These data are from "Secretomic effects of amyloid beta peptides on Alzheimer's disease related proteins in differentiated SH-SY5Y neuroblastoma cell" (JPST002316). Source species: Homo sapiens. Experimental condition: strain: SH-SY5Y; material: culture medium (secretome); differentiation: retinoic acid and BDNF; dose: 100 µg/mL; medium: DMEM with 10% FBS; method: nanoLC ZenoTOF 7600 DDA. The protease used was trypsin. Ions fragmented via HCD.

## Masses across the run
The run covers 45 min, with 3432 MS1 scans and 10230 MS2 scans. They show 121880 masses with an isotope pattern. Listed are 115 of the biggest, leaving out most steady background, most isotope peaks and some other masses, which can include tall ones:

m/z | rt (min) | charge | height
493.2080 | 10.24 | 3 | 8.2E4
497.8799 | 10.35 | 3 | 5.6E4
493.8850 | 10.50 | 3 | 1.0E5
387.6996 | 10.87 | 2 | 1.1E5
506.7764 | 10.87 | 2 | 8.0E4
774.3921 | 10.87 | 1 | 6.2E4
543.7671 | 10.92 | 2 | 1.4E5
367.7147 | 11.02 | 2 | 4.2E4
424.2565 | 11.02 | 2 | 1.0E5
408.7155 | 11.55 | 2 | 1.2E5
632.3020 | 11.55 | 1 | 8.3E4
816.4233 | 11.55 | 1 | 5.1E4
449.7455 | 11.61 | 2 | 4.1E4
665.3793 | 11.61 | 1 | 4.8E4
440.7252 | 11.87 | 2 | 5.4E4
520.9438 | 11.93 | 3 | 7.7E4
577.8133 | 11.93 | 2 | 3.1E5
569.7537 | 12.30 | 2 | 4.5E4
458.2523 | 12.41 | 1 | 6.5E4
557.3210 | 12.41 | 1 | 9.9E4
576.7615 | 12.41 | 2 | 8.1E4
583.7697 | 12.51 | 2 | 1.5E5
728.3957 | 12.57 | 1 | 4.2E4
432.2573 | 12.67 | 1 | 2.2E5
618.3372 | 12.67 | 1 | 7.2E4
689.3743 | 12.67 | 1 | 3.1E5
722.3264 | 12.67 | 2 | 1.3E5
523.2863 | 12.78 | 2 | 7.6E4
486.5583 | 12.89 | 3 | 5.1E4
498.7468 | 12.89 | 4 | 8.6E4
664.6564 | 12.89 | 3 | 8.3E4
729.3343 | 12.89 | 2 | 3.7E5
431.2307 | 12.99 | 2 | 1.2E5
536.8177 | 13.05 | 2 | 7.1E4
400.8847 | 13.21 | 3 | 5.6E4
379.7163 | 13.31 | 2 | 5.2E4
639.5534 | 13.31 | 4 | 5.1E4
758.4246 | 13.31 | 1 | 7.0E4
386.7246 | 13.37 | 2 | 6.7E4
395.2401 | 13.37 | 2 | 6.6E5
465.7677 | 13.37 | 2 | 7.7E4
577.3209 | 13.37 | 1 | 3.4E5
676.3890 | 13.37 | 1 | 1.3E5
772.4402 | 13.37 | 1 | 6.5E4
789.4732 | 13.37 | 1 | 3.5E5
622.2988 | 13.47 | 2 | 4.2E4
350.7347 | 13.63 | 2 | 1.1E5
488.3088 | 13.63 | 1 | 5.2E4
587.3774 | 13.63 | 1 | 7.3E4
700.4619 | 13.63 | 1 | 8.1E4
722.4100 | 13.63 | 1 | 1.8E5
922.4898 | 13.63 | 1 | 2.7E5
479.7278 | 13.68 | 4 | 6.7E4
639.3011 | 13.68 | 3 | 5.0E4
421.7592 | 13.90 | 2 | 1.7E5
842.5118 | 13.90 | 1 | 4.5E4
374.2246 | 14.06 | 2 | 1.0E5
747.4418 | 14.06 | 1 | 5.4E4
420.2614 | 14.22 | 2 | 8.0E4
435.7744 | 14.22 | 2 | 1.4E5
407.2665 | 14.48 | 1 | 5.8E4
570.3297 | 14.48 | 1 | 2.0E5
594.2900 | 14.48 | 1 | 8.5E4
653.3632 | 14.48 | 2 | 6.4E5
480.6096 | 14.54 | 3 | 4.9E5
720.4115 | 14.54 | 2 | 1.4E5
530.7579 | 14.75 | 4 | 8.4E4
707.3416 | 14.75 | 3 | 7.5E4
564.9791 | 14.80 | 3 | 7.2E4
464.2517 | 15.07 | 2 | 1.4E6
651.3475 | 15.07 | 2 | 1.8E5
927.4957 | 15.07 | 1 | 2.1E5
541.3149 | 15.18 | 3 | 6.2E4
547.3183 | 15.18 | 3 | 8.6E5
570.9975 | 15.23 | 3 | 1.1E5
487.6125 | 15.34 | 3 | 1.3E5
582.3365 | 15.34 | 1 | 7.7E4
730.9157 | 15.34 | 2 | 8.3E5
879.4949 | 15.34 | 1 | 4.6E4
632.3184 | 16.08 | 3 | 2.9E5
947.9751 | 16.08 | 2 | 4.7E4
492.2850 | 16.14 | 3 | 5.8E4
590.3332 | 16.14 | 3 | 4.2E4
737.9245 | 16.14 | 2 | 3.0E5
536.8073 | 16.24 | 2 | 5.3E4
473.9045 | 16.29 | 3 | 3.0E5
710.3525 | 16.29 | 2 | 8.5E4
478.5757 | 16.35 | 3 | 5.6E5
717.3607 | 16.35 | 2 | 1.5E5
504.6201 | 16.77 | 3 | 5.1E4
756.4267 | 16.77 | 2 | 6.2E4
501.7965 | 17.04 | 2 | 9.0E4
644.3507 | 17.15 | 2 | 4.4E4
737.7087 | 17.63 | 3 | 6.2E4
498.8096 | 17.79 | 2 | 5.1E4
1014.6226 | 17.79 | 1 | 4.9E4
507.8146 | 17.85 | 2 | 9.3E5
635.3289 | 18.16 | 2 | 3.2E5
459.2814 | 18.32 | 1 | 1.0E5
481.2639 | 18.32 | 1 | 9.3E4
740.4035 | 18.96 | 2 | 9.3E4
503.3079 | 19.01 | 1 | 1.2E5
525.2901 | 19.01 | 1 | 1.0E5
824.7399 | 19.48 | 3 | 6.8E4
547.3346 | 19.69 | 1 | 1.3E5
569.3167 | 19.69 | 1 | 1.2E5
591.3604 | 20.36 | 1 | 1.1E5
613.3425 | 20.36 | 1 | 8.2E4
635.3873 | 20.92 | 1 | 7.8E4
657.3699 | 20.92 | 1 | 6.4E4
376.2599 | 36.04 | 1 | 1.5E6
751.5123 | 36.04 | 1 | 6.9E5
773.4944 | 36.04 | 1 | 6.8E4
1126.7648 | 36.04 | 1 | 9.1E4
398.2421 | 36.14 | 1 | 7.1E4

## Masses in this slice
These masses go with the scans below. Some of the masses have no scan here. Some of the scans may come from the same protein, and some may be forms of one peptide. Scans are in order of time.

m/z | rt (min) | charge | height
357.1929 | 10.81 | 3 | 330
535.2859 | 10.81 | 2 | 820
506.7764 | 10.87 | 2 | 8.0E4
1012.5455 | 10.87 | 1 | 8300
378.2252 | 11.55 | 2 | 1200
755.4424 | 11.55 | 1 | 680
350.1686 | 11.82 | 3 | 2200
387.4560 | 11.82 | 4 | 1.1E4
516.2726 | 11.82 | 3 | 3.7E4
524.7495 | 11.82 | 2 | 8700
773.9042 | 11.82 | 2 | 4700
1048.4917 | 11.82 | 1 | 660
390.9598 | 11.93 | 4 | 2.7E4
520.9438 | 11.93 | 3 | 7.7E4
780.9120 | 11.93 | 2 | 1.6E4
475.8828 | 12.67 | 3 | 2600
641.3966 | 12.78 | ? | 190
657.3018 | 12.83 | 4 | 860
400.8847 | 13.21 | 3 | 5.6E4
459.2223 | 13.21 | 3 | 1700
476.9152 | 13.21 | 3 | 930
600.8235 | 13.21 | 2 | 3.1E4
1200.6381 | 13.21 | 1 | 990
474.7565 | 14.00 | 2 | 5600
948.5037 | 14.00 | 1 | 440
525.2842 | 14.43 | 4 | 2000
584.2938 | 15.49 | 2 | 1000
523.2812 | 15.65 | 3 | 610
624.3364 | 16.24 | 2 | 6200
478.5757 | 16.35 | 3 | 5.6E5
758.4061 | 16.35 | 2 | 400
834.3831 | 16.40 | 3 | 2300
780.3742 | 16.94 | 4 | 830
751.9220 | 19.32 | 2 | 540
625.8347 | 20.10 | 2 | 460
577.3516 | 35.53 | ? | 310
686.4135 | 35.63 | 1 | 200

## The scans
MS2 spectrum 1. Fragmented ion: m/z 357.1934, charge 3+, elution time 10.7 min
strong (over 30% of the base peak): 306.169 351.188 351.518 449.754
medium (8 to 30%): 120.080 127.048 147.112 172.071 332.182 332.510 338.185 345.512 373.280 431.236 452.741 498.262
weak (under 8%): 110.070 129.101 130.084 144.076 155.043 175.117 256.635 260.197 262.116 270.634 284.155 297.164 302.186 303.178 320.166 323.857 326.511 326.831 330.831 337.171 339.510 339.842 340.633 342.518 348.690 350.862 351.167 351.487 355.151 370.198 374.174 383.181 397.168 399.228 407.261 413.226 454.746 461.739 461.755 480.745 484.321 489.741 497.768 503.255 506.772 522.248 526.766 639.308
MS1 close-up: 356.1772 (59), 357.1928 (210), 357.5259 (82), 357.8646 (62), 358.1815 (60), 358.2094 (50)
Ranking:
  GNTH(+57.02)TEILK: likely, 65%
  GNTHTE(+57.02)ILK: unlikely, 10%
Positional isomers that this scan does not fully resolve.
Matched peaks (first sequence): 110.07 [immonium H]; 129.10 [y1-H2O+]; 130.08 [y1-NH3+]; 144.08 [a2+]; 147.11 [y1+]; 155.04 [b2-NH3+]; 172.07 [b2+]; 260.20 [y2+]; 302.19 [y5++]; 338.19 [y8+++]; 340.63 [b6-NH3++]; 351.19 [precursor-H2O+++]; 351.52 [precursor-NH3+++]; 373.28 [y3+]; 399.23 [y6++]; 449.75 [y7++]; 497.77 [y8-H2O++]; 498.26 [y8-NH3++]; 506.77 [y8++]

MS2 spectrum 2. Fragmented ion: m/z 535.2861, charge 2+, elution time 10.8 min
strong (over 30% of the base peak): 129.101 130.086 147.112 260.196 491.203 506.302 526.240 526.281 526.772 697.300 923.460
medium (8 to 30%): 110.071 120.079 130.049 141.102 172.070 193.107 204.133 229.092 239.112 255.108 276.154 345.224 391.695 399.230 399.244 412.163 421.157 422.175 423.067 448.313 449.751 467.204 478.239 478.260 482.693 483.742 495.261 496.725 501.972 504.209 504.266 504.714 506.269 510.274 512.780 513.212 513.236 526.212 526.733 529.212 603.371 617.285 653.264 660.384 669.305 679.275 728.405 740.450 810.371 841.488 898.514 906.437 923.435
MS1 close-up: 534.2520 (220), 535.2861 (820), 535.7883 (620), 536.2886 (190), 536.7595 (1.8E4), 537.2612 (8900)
Ranking:
  GNTH(+57.02)TEILK: likely, 70%
Matched peaks: 110.07 [immonium H]; 129.10 [y1-H2O+]; 130.09 [y1-NH3+]; 147.11 [y1+]; 172.07 [b2+]; 255.11 [b3-H2O+]; 260.20 [y2+]; 399.23 [y6++]; 449.75 [y7++]; 467.20 [b4+]; 526.28 [precursor-H2O++]; 526.77 [precursor-NH3++]; 603.37 [y5+]; 679.28 [b6-H2O+]; 697.30 [b6+]; 810.37 [b7+]; 898.51 [y7+]; 906.44 [b8-NH3+]; 923.46 [b8+]

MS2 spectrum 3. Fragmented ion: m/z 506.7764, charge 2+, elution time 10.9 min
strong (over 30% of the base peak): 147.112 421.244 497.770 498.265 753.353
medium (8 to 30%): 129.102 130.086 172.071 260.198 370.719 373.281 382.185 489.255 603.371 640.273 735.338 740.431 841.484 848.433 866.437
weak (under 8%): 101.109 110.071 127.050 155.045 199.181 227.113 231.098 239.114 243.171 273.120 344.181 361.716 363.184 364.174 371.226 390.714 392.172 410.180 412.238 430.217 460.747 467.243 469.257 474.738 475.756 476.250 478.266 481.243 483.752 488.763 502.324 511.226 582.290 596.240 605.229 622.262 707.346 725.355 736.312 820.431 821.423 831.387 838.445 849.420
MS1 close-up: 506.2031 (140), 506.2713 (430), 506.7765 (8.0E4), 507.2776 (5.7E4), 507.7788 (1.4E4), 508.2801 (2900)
Ranking:
  GNTHTEILK: confident, 99%
Matched peaks: 101.11 [immonium K]; 110.07 [immonium H]; 129.10 [y1-H2O+]; 130.09 [y1-NH3+]; 147.11 [y1+]; 155.05 [b2-NH3+]; 172.07 [b2+]; 231.10 [TE internal]; 239.11 [TH internal]; 243.17 [y2-NH3+]; 260.20 [y2+]; 273.12 [b3+]; 344.18 [TEI internal]; 361.72 [y6-H2O++]; 370.72 [y6++]; 373.28 [y3+]; 382.19 [a4+]; 392.17 [b4-H2O+]; 410.18 [b4+]; 412.24 [y7-H2O++]; 421.24 [y7++]; 469.26 [y8-H2O++]; 478.27 [y8++]; 481.24 [HTEI internal]; 497.77 [precursor-H2O++]; 498.27 [precursor-NH3++]; 502.32 [y4+]; 511.23 [b5+]; 603.37 [y5+]; 622.26 [b6-H2O+]; 640.27 [b6+]; 725.36 [a7+]; 735.34 [b7-H2O+]; 740.43 [y6+]; 753.35 [b7+]; 838.45 [a8+]; 841.48 [y7+]; 848.43 [b8-H2O+]; 849.42 [b8-NH3+]; 866.44 [b8+]

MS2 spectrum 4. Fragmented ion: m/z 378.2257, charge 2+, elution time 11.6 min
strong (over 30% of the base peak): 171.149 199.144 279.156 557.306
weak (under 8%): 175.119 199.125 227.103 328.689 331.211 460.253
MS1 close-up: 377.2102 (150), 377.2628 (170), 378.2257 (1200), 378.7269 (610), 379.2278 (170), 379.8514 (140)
Ranking:
  VVPEGVR: confident, 99%
Matched peaks: 171.15 [a2+]; 175.12 [y1+]; 199.14 [b2+]; 227.10 [PE internal]; 279.16 [y5++]; 328.69 [y6++]; 331.21 [y3+]; 460.25 [y4+]; 557.31 [y5+]

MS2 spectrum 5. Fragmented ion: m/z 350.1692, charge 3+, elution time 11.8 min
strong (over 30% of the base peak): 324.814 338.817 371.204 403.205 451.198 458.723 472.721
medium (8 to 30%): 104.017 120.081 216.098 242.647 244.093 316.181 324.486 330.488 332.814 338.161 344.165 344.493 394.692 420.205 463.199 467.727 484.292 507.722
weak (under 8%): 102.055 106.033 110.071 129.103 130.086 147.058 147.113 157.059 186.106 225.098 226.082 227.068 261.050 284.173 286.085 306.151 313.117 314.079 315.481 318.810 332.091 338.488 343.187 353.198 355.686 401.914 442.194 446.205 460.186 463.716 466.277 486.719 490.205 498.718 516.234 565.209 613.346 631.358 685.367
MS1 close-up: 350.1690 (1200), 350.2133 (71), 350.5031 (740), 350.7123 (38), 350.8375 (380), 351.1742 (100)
Ranking:
  NEC(+71.04)FLSHK: probable, 90%
Matched peaks: 102.06 [immonium E]; 110.07 [immonium H]; 120.08 [immonium F]; 129.10 [y1-H2O+]; 130.09 [y1-NH3+]; 147.11 [y1+]; 186.11 [y3++]; 216.10 [a2+]; 226.08 [b2-H2O+]; 227.07 [b2-NH3+]; 242.65 [y4++]; 244.09 [b2+]; 284.17 [y2+]; 316.18 [y5++]; 344.17 [precursor-H2O+++]; 344.49 [precursor-NH3+++]; 371.20 [y3+]; 394.69 [y6-NH3++]; 403.21 [y6++]; 458.72 [y7-H2O++]; 466.28 [y4-H2O+]; 467.73 [y7++]; 484.29 [y4+]; 565.21 [b4+]; 613.35 [y5-H2O+]; 631.36 [y5+]

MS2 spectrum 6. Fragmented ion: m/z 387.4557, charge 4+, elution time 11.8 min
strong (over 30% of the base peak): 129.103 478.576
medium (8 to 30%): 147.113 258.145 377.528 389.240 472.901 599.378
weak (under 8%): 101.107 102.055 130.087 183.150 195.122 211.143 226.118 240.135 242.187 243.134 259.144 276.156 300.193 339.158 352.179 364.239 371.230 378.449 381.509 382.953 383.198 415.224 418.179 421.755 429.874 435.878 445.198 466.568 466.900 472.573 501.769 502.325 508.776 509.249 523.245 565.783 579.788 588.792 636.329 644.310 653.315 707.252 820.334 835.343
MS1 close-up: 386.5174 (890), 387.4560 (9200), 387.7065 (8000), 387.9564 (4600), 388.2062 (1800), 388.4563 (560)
Ranking:
  LKEC(+57.02)C(+57.02)EKPLLEK: confident, 99%
From: Albumin (ALB, P02768)
Matched peaks: 101.11 [immonium K]; 102.06 [immonium E]; 129.10 [y1-H2O+]; 130.09 [y1-NH3+]; 147.11 [y1+]; 183.15 [PL-CO internal]; 195.12 [y3++]; 211.14 [PL internal]; 242.19 [b2+]; 243.13 [LE internal]; 258.15 [y2-H2O+]; 276.16 [y2+]; 300.19 [y5++]; 364.24 [y6++]; 371.23 [b3+]; 382.95 [precursor-H2O++++]; 383.20 [precursor-NH3++++]; 389.24 [y3+]; 418.18 [KEC(+57.02) internal]; 435.88 [y10+++]; 478.58 [y11+++]; 502.33 [y4+]; 508.78 [y8++]; 523.25 [b8++]; 579.79 [b9++]; 588.79 [y9++]; 599.38 [y5+]; 636.33 [b10++]; 644.31 [y10-H2O++]; 653.32 [y10++]; 820.33 [b6+]

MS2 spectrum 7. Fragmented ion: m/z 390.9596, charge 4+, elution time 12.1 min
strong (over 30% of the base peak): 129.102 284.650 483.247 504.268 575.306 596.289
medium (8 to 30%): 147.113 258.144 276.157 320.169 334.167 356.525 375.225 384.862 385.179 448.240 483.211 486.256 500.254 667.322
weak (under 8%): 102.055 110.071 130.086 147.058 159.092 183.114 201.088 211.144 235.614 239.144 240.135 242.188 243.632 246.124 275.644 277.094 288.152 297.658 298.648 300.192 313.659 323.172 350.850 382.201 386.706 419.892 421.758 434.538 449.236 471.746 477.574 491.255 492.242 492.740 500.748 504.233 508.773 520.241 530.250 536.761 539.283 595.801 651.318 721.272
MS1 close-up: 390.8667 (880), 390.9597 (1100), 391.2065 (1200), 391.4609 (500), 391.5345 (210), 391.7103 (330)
Against scan 6, the neutral mass is about 14.02 Da heavier. The peaks in common include that scan's b2+, y1+, y2+, y5++ and y8++. Shifted by that mass, divided by the ion's charge: scan 6's b8++ to 530.25, y9++ to 595.80, y11+++ to 483.25.
Ranking:
  LKEC(+71.04)C(+57.02)EKPLLEK: probable, 90%
From: Albumin (ALB, P02768)
Matched peaks: 102.06 [immonium E]; 129.10 [y1-H2O+]; 130.09 [y1-NH3+]; 147.11 [y1+]; 242.19 [b2+]; 258.14 [y2-H2O+]; 276.16 [y2+]; 300.19 [y5++]; 386.71 [precursor-NH3++++]; 483.25 [y11+++]; 500.25 [y8-NH3++]; 508.77 [y8++]; 530.25 [b8++]; 595.80 [y9++]; 651.32 [y10-H2O++]

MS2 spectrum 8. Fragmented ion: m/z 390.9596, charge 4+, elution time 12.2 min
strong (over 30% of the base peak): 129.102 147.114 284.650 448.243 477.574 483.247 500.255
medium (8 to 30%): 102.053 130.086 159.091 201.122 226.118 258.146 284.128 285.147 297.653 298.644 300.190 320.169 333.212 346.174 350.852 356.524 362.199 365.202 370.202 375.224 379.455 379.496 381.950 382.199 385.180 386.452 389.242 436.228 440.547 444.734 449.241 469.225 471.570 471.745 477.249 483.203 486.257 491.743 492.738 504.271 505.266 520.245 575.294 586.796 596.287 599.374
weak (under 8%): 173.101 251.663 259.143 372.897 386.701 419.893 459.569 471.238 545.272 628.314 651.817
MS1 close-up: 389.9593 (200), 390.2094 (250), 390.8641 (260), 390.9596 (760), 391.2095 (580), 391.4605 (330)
Ranking:
  LKE(+14.02)C(+57.02)C(+57.02)EKPLLEK: possible, 50%
  LK(+14.02)EC(+57.02)C(+57.02)EKPLLEK: unlikely, 25%
  LKEC(+57.02)C(+57.02)E(+14.02)KPLLEK: unlikely, 10%
Positional isomers that this scan does not fully resolve.
From: Albumin (ALB, P02768)
Matched peaks (first sequence): 102.05 [immonium E]; 129.10 [y1-H2O+]; 130.09 [y1-NH3+]; 147.11 [y1+]; 251.66 [y4++]; 258.15 [y2-H2O+]; 300.19 [y5++]; 386.45 [precursor-H2O++++]; 386.70 [precursor-NH3++++]; 389.24 [y3+]; 440.55 [y10+++]; 483.25 [y11+++]; 500.26 [y8-NH3++]; 545.27 [b4+]; 586.80 [b9++]; 599.37 [y5+]; 651.82 [y10-NH3++]

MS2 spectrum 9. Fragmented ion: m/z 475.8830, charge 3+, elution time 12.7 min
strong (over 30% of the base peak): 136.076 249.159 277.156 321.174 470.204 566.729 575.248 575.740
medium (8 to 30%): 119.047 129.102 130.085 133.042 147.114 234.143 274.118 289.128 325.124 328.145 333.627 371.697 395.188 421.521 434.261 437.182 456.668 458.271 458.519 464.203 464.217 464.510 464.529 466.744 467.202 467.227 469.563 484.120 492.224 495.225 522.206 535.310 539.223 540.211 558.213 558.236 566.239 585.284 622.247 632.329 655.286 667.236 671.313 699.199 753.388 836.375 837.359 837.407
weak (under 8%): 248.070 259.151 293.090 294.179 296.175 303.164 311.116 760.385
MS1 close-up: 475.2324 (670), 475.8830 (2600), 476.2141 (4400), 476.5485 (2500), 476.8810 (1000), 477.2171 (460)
Ranking:
  YIC(+57.02)DNQD(-18.01)TISSK: likely, 80%
  YIC(+57.02)D(-18.01)NQDTISSK: unlikely, 5%
Positional isomers that this scan does not fully resolve.
Matched peaks (first sequence): 129.10 [y1-H2O+]; 130.09 [y1-NH3+]; 133.04 [immonium C(cam)]; 136.08 [immonium Y]; 147.11 [y1+]; 234.14 [y2+]; 249.16 [a2+]; 259.15 [y5-H2O++]; 277.16 [b2+]; 303.16 [y3-H2O+]; 321.17 [y3+]; 371.70 [y7-H2O++]; 434.26 [y4+]; 437.18 [b3+]; 470.20 [precursor-NH3+++]; 495.23 [y9++]; 535.31 [y5+]; 566.24 [y10-H2O++]; 566.73 [y10-NH3++]; 575.25 [y10++]; 632.33 [y6+]; 760.39 [y7+]

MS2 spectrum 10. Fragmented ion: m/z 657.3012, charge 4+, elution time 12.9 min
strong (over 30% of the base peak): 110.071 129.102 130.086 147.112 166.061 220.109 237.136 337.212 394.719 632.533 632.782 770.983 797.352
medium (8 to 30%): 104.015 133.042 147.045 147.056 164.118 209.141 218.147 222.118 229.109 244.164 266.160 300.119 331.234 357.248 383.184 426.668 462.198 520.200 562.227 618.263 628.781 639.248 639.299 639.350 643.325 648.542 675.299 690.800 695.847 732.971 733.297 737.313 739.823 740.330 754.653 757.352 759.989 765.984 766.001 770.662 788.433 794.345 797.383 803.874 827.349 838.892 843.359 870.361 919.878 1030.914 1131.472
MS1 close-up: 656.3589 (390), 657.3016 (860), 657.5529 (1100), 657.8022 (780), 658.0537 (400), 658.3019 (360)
Ranking: no confident match

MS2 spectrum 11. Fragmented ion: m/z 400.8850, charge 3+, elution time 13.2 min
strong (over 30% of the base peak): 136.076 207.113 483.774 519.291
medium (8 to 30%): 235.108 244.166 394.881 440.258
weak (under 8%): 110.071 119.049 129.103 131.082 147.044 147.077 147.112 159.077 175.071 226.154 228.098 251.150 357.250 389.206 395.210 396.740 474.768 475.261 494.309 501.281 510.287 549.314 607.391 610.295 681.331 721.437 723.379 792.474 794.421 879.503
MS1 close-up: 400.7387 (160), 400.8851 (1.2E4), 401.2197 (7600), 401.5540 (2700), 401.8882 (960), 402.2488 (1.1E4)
Ranking:
  YASSANLHLPK: confident, 99%
Matched peaks: 110.07 [immonium H]; 129.10 [y1-H2O+]; 131.08 [AS-CO internal]; 136.08 [immonium Y]; 147.08 [SS-CO internal]; 147.11 [y1+]; 159.08 [AS internal]; 175.07 [SS internal]; 207.11 [a2+]; 226.15 [y2-H2O+]; 235.11 [b2+]; 244.17 [y2+]; 251.15 [LH internal]; 357.25 [y3+]; 394.88 [precursor-H2O+++]; 395.21 [precursor-NH3+++]; 396.74 [y7++]; 440.26 [y8++]; 474.77 [y9-H2O++]; 475.26 [y9-NH3++]; 483.77 [y9++]; 494.31 [y4+]; 510.29 [y10-H2O++]; 519.29 [y10++]; 607.39 [y5+]; 721.44 [y6+]; 792.47 [y7+]; 879.50 [y8+]

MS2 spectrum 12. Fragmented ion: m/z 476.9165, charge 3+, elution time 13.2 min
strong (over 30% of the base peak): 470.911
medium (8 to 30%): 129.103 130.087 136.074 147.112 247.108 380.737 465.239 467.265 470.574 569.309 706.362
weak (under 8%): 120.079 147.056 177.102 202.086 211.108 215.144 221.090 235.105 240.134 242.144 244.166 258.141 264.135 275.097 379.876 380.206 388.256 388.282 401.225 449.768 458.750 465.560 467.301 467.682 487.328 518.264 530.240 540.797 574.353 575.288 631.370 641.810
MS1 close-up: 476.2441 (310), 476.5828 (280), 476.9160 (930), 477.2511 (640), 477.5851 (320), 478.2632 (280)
Ranking:
  QYGFC(+57.02)K(+14.02)GSVIQK: probable, 90%
Matched peaks: 120.08 [immonium F]; 129.10 [y1-H2O+]; 130.09 [y1-NH3+]; 136.07 [immonium Y]; 147.11 [y1+]; 244.17 [y4++]; 258.14 [y2-NH3+]; 264.14 [a2+]; 275.10 [b2-NH3+]; 379.88 [y10+++]; 388.26 [y3+]; 458.75 [y8-NH3++]; 467.27 [y8++]; 470.91 [precursor-H2O+++]; 487.33 [y4+]; 540.80 [y9++]; 569.31 [y10++]; 574.35 [y5+]; 631.37 [y6+]; 641.81 [b11++]

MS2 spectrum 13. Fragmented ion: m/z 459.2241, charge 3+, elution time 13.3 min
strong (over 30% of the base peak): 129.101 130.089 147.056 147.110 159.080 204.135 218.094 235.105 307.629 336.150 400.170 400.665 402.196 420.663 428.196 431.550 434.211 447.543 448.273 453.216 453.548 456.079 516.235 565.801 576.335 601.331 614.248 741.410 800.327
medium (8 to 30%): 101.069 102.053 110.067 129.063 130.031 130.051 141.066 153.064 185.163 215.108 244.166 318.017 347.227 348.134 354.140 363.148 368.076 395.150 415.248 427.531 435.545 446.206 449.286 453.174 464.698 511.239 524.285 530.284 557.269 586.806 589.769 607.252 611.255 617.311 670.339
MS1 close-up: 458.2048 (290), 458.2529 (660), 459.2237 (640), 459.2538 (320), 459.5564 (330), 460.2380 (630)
Ranking:
  DFHVDE(+57.02)QTTVK: likely, 75%
  DFH(+57.02)VDEQTTVK: unlikely, 5%
Positional isomers that this scan does not fully resolve.
Matched peaks (first sequence): 101.07 [immonium Q]; 129.10 [y1-H2O+]; 147.11 [y1+]; 235.11 [a2+]; 307.63 [b5++]; 347.23 [y3+]; 400.67 [b6++]; 448.27 [y4+]; 453.22 [precursor-H2O+++]; 453.55 [precursor-NH3+++]; 464.70 [b7++]; 557.27 [y9++]; 576.34 [y5+]; 614.25 [b5+]; 800.33 [b6+]

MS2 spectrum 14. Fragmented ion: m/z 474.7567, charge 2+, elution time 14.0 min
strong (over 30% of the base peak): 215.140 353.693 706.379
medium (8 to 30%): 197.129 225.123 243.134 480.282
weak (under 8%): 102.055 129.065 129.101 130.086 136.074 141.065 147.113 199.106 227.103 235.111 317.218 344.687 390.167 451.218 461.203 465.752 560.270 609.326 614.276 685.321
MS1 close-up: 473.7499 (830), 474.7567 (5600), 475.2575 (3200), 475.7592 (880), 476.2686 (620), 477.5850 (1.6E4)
Ranking:
  ELPEYAVK: confident, 99%
Matched peaks: 102.06 [a1+]; 129.10 [y1-H2O+]; 130.09 [y1-NH3+]; 136.07 [immonium Y]; 147.11 [y1+]; 199.11 [PE-CO internal]; 215.14 [a2+]; 225.12 [b2-H2O+]; 227.10 [PE internal]; 243.13 [b2+]; 317.22 [y3+]; 344.69 [y6-H2O++]; 353.69 [y6++]; 390.17 [PEY internal]; 451.22 [b4-H2O+]; 461.20 [PEYA internal]; 465.75 [precursor-H2O++]; 480.28 [y4+]; 560.27 [PEYAV internal]; 609.33 [y5+]; 614.28 [b5-H2O+]; 685.32 [b6-H2O+]; 706.38 [y6+]

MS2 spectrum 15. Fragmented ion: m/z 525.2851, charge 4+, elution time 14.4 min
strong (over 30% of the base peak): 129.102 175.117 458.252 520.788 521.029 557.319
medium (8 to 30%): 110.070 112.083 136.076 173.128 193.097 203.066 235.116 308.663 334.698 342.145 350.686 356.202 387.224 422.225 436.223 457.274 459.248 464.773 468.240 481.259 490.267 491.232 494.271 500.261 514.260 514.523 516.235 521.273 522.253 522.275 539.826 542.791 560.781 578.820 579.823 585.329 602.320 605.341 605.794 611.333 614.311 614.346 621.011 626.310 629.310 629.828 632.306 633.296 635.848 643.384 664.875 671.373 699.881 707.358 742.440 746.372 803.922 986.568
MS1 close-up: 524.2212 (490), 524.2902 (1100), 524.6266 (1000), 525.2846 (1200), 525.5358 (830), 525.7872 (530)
Ranking:
  GYKHTLNQIDSVK(+57.02)VWPR: possible, 40%
  GYKH(+57.02)TLNQIDSVKVWPR: unlikely, 10%
  GYK(+57.02)HTLNQIDSVKVWPR: unlikely, 5%
Positional isomers that this scan does not fully resolve.
Matched peaks (first sequence): 110.07 [immonium H]; 136.08 [immonium Y]; 175.12 [y1+]; 193.10 [a2+]; 235.12 [b4-NH3++]; 350.69 [b6++]; 458.25 [y3+]; 464.77 [y7++]; 468.24 [b4-H2O+]; 520.79 [precursor-H2O++++]; 521.03 [precursor-NH3++++]; 522.28 [y8++]; 557.32 [y4+]; 578.82 [y9++]; 629.31 [b11++]; 699.88 [y11++]; 742.44 [y5+]

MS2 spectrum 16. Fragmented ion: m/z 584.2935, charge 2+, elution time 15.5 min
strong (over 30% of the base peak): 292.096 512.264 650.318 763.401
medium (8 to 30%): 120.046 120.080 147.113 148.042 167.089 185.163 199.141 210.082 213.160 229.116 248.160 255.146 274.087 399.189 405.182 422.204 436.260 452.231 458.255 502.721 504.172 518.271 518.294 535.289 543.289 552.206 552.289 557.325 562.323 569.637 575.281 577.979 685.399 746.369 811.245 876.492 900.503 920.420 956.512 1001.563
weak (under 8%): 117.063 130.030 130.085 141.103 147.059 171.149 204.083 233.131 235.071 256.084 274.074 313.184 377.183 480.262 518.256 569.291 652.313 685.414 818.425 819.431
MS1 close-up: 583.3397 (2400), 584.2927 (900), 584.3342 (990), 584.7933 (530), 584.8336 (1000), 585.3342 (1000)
Ranking:
  GSM(+15.99)ILDIC(+71.04)TK: probable, 90%
Matched peaks: 130.09 [y1-NH3+]; 147.11 [y1+]; 229.12 [LD internal]; 248.16 [y2+]; 274.09 [b3-H2O+]; 292.10 [b3+]; 377.18 [a4+]; 405.18 [b4+]; 422.20 [y3+]; 480.26 [y8-CH4SO++]; 512.26 [y8++]; 518.27 [b5+]; 535.29 [y4+]; 552.29 [precursor-CH4SO++]; 569.29 [b6-CH4SO+]; 575.28 [precursor-H2O++]; 650.32 [y5+]; 746.37 [b7+]; 763.40 [y6+]; 876.49 [y7+]; 920.42 [b8+]

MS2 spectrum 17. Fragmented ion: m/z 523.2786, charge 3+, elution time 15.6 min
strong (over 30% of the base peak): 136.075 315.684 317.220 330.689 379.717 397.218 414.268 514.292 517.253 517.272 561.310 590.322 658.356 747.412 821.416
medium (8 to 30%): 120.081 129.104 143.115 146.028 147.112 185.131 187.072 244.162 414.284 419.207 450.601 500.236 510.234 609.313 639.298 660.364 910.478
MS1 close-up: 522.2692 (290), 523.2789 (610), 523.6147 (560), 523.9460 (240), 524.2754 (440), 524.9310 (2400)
Ranking:
  WKETLYSVM(+15.99)PGLK: confident, 99%
Matched peaks: 136.08 [immonium Y]; 147.11 [y1+]; 317.22 [y3+]; 330.69 [y6++]; 414.27 [y4+]; 517.27 [precursor-H2O+++]; 561.31 [y5+]; 658.36 [b5+]; 660.36 [y6+]; 747.41 [y7+]; 821.42 [b6+]; 910.48 [y8+]

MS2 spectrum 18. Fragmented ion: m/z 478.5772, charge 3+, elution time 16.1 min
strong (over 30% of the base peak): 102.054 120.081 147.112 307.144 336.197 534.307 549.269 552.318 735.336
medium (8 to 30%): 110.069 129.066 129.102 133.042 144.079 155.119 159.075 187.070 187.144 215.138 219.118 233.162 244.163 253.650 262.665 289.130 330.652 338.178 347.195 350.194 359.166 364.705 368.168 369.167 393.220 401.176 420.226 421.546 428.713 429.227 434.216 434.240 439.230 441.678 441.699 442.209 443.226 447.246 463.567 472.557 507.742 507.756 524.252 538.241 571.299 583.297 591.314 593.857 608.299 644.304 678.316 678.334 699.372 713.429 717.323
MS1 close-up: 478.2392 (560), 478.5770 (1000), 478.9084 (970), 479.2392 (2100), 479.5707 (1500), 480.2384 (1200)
Ranking: not identified

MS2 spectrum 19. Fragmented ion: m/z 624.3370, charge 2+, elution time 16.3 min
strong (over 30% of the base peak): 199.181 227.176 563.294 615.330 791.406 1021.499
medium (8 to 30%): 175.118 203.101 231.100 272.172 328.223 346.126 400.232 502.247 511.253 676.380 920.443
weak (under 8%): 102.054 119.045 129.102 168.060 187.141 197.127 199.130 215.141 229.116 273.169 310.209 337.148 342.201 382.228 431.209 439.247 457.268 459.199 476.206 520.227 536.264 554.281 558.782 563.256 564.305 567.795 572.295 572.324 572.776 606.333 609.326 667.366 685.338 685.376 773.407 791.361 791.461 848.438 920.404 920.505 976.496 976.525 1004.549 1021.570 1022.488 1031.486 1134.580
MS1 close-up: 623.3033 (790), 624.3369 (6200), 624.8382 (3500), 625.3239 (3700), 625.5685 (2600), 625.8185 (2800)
Ranking:
  LLTEDIYQPR: confident, 99%
Matched peaks: 102.05 [immonium E]; 175.12 [y1+]; 197.13 [LT-H2O internal]; 199.18 [a2+]; 215.14 [LT internal]; 227.18 [b2+]; 231.10 [TE internal]; 272.17 [y2+]; 310.21 [b3-H2O+]; 328.22 [b3+]; 346.13 [TED internal]; 400.23 [y3+]; 457.27 [b4+]; 502.25 [y8-H2O++]; 511.25 [y8++]; 554.28 [b5-H2O+]; 558.78 [y9-H2O++]; 563.29 [y4+]; 567.80 [y9++]; 572.30 [b5+]; 615.33 [precursor-H2O++]; 667.37 [b6-H2O+]; 676.38 [y5+]; 685.38 [b6+]; 773.41 [y6-H2O+]; 791.41 [y6+]; 848.44 [b7+]; 920.44 [y7+]; 976.50 [b8+]; 1021.50 [y8+]; 1134.58 [y9+]

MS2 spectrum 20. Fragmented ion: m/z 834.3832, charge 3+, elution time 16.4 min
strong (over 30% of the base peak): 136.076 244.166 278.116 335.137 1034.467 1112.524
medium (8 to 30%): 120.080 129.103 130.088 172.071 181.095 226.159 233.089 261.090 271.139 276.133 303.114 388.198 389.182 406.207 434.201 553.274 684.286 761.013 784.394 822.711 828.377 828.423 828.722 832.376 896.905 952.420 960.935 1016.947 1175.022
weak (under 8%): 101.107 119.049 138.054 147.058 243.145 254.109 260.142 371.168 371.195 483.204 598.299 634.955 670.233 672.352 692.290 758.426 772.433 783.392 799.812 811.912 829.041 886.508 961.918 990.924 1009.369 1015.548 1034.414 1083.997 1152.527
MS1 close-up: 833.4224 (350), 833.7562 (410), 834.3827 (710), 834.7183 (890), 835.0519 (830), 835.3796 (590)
Ranking: not identified

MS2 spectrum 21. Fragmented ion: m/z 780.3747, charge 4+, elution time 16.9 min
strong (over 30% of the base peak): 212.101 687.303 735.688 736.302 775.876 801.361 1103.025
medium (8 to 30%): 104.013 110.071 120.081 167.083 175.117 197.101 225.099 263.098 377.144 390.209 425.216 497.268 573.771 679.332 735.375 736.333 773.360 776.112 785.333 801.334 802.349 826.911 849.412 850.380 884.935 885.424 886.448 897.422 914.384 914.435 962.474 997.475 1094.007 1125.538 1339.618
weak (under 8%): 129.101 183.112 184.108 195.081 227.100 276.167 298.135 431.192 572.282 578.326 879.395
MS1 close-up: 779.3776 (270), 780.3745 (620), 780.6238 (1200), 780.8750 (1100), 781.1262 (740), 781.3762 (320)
Ranking: none found

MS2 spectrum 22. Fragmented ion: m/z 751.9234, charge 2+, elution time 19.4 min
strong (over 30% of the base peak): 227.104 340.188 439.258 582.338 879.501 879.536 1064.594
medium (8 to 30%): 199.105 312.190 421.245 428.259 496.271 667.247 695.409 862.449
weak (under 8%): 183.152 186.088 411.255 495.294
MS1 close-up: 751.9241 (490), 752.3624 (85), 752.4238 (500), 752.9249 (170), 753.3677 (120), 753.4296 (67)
Ranking:
  (+27.99)-TPIVGQPSIPGGPVR: probable, 85%
  T(+27.99)PIVGQPSIPGGPVR: unlikely, 5%
Positional isomers that this scan does not fully resolve.
Matched peaks (first sequence): 186.09 [GQ internal]; 199.11 [a2+]; 227.10 [b2+]; 312.19 [a3+]; 340.19 [b3+]; 421.25 [b4-H2O+]; 428.26 [y4+]; 439.26 [b4+]; 495.29 [PIVGQ internal]; 496.27 [b5+]; 582.34 [y6+]; 695.41 [y7+]; 879.50 [y9+]; 1064.59 [y11+]

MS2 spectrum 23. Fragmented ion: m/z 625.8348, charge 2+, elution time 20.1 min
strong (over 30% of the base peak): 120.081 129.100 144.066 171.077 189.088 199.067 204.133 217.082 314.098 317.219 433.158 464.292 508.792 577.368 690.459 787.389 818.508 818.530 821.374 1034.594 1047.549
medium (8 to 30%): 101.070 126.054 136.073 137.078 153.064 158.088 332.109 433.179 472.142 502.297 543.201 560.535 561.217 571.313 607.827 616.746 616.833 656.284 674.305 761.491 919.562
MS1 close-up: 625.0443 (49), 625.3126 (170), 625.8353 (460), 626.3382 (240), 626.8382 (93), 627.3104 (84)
Ranking:
  DTDTGALLFIGK: confident, 99%
Matched peaks: 120.08 [immonium F]; 189.09 [a2+]; 204.13 [y2+]; 217.08 [b2+]; 314.10 [b3-H2O+]; 317.22 [y3+]; 332.11 [b3+]; 433.16 [b4+]; 464.29 [y4+]; 508.79 [y10-H2O++]; 543.20 [b6-H2O+]; 561.22 [b6+]; 577.37 [y5+]; 616.83 [precursor-H2O++]; 656.28 [b7-H2O+]; 674.31 [b7+]; 690.46 [y6+]; 761.49 [y7+]; 787.39 [b8+]; 818.51 [y8+]; 919.56 [y9+]; 1034.59 [y10+]; 1047.55 [b10+]

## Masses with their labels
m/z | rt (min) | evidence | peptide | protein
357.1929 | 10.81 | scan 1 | GNTH(+57.02)TEILK (uncertain) | -
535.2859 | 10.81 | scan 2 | GNTH(+57.02)TEILK (uncertain) | -
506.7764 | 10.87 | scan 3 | GNTHTEILK | -
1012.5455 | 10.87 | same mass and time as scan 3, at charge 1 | GNTHTEILK | -
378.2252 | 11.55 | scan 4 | VVPEGVR | -
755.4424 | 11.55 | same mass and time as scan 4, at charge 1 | VVPEGVR | -
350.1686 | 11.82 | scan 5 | NEC(+71.04)FLSHK | -
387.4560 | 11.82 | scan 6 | LKEC(+57.02)C(+57.02)EKPLLEK | ALB
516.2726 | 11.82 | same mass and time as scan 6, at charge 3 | LKEC(+57.02)C(+57.02)EKPLLEK | ALB
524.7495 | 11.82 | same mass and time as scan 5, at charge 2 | NEC(+71.04)FLSHK | -
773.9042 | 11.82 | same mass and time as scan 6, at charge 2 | LKEC(+57.02)C(+57.02)EKPLLEK | ALB
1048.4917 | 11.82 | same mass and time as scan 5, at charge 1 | NEC(+71.04)FLSHK | -
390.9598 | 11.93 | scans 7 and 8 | LKEC(+71.04)C(+57.02)EKPLLEK | ALB
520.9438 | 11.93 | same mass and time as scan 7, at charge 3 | LKEC(+71.04)C(+57.02)EKPLLEK | ALB
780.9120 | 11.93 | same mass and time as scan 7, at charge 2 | LKEC(+71.04)C(+57.02)EKPLLEK | ALB
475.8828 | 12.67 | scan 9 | YIC(+57.02)DNQD(-18.01)TISSK (site uncertain) | -
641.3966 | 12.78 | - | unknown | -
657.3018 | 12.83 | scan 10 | unknown | -
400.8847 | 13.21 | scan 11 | YASSANLHLPK | -
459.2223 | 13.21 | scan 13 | DFHVDE(+57.02)QTTVK (site uncertain) | -
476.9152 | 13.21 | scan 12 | QYGFC(+57.02)K(+14.02)GSVIQK | -
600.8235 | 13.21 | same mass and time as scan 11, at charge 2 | YASSANLHLPK | -
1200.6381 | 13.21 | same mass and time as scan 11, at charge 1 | YASSANLHLPK | -
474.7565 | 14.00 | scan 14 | ELPEYAVK | -
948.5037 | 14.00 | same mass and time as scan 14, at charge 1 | ELPEYAVK | -
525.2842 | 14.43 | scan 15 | GYKHTLNQIDSVK(+57.02)VWPR (only a guess) | -
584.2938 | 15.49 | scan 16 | GSM(+15.99)ILDIC(+71.04)TK | -
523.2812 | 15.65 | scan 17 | WKETLYSVM(+15.99)PGLK | -
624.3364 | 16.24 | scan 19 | LLTEDIYQPR | -
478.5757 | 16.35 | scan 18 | unknown | -
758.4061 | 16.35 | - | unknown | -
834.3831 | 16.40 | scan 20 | unknown | -
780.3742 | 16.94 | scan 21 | unknown | -
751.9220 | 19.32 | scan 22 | (+27.99)-TPIVGQPSIPGGPVR (site uncertain) | -
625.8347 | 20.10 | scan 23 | DTDTGALLFIGK | -
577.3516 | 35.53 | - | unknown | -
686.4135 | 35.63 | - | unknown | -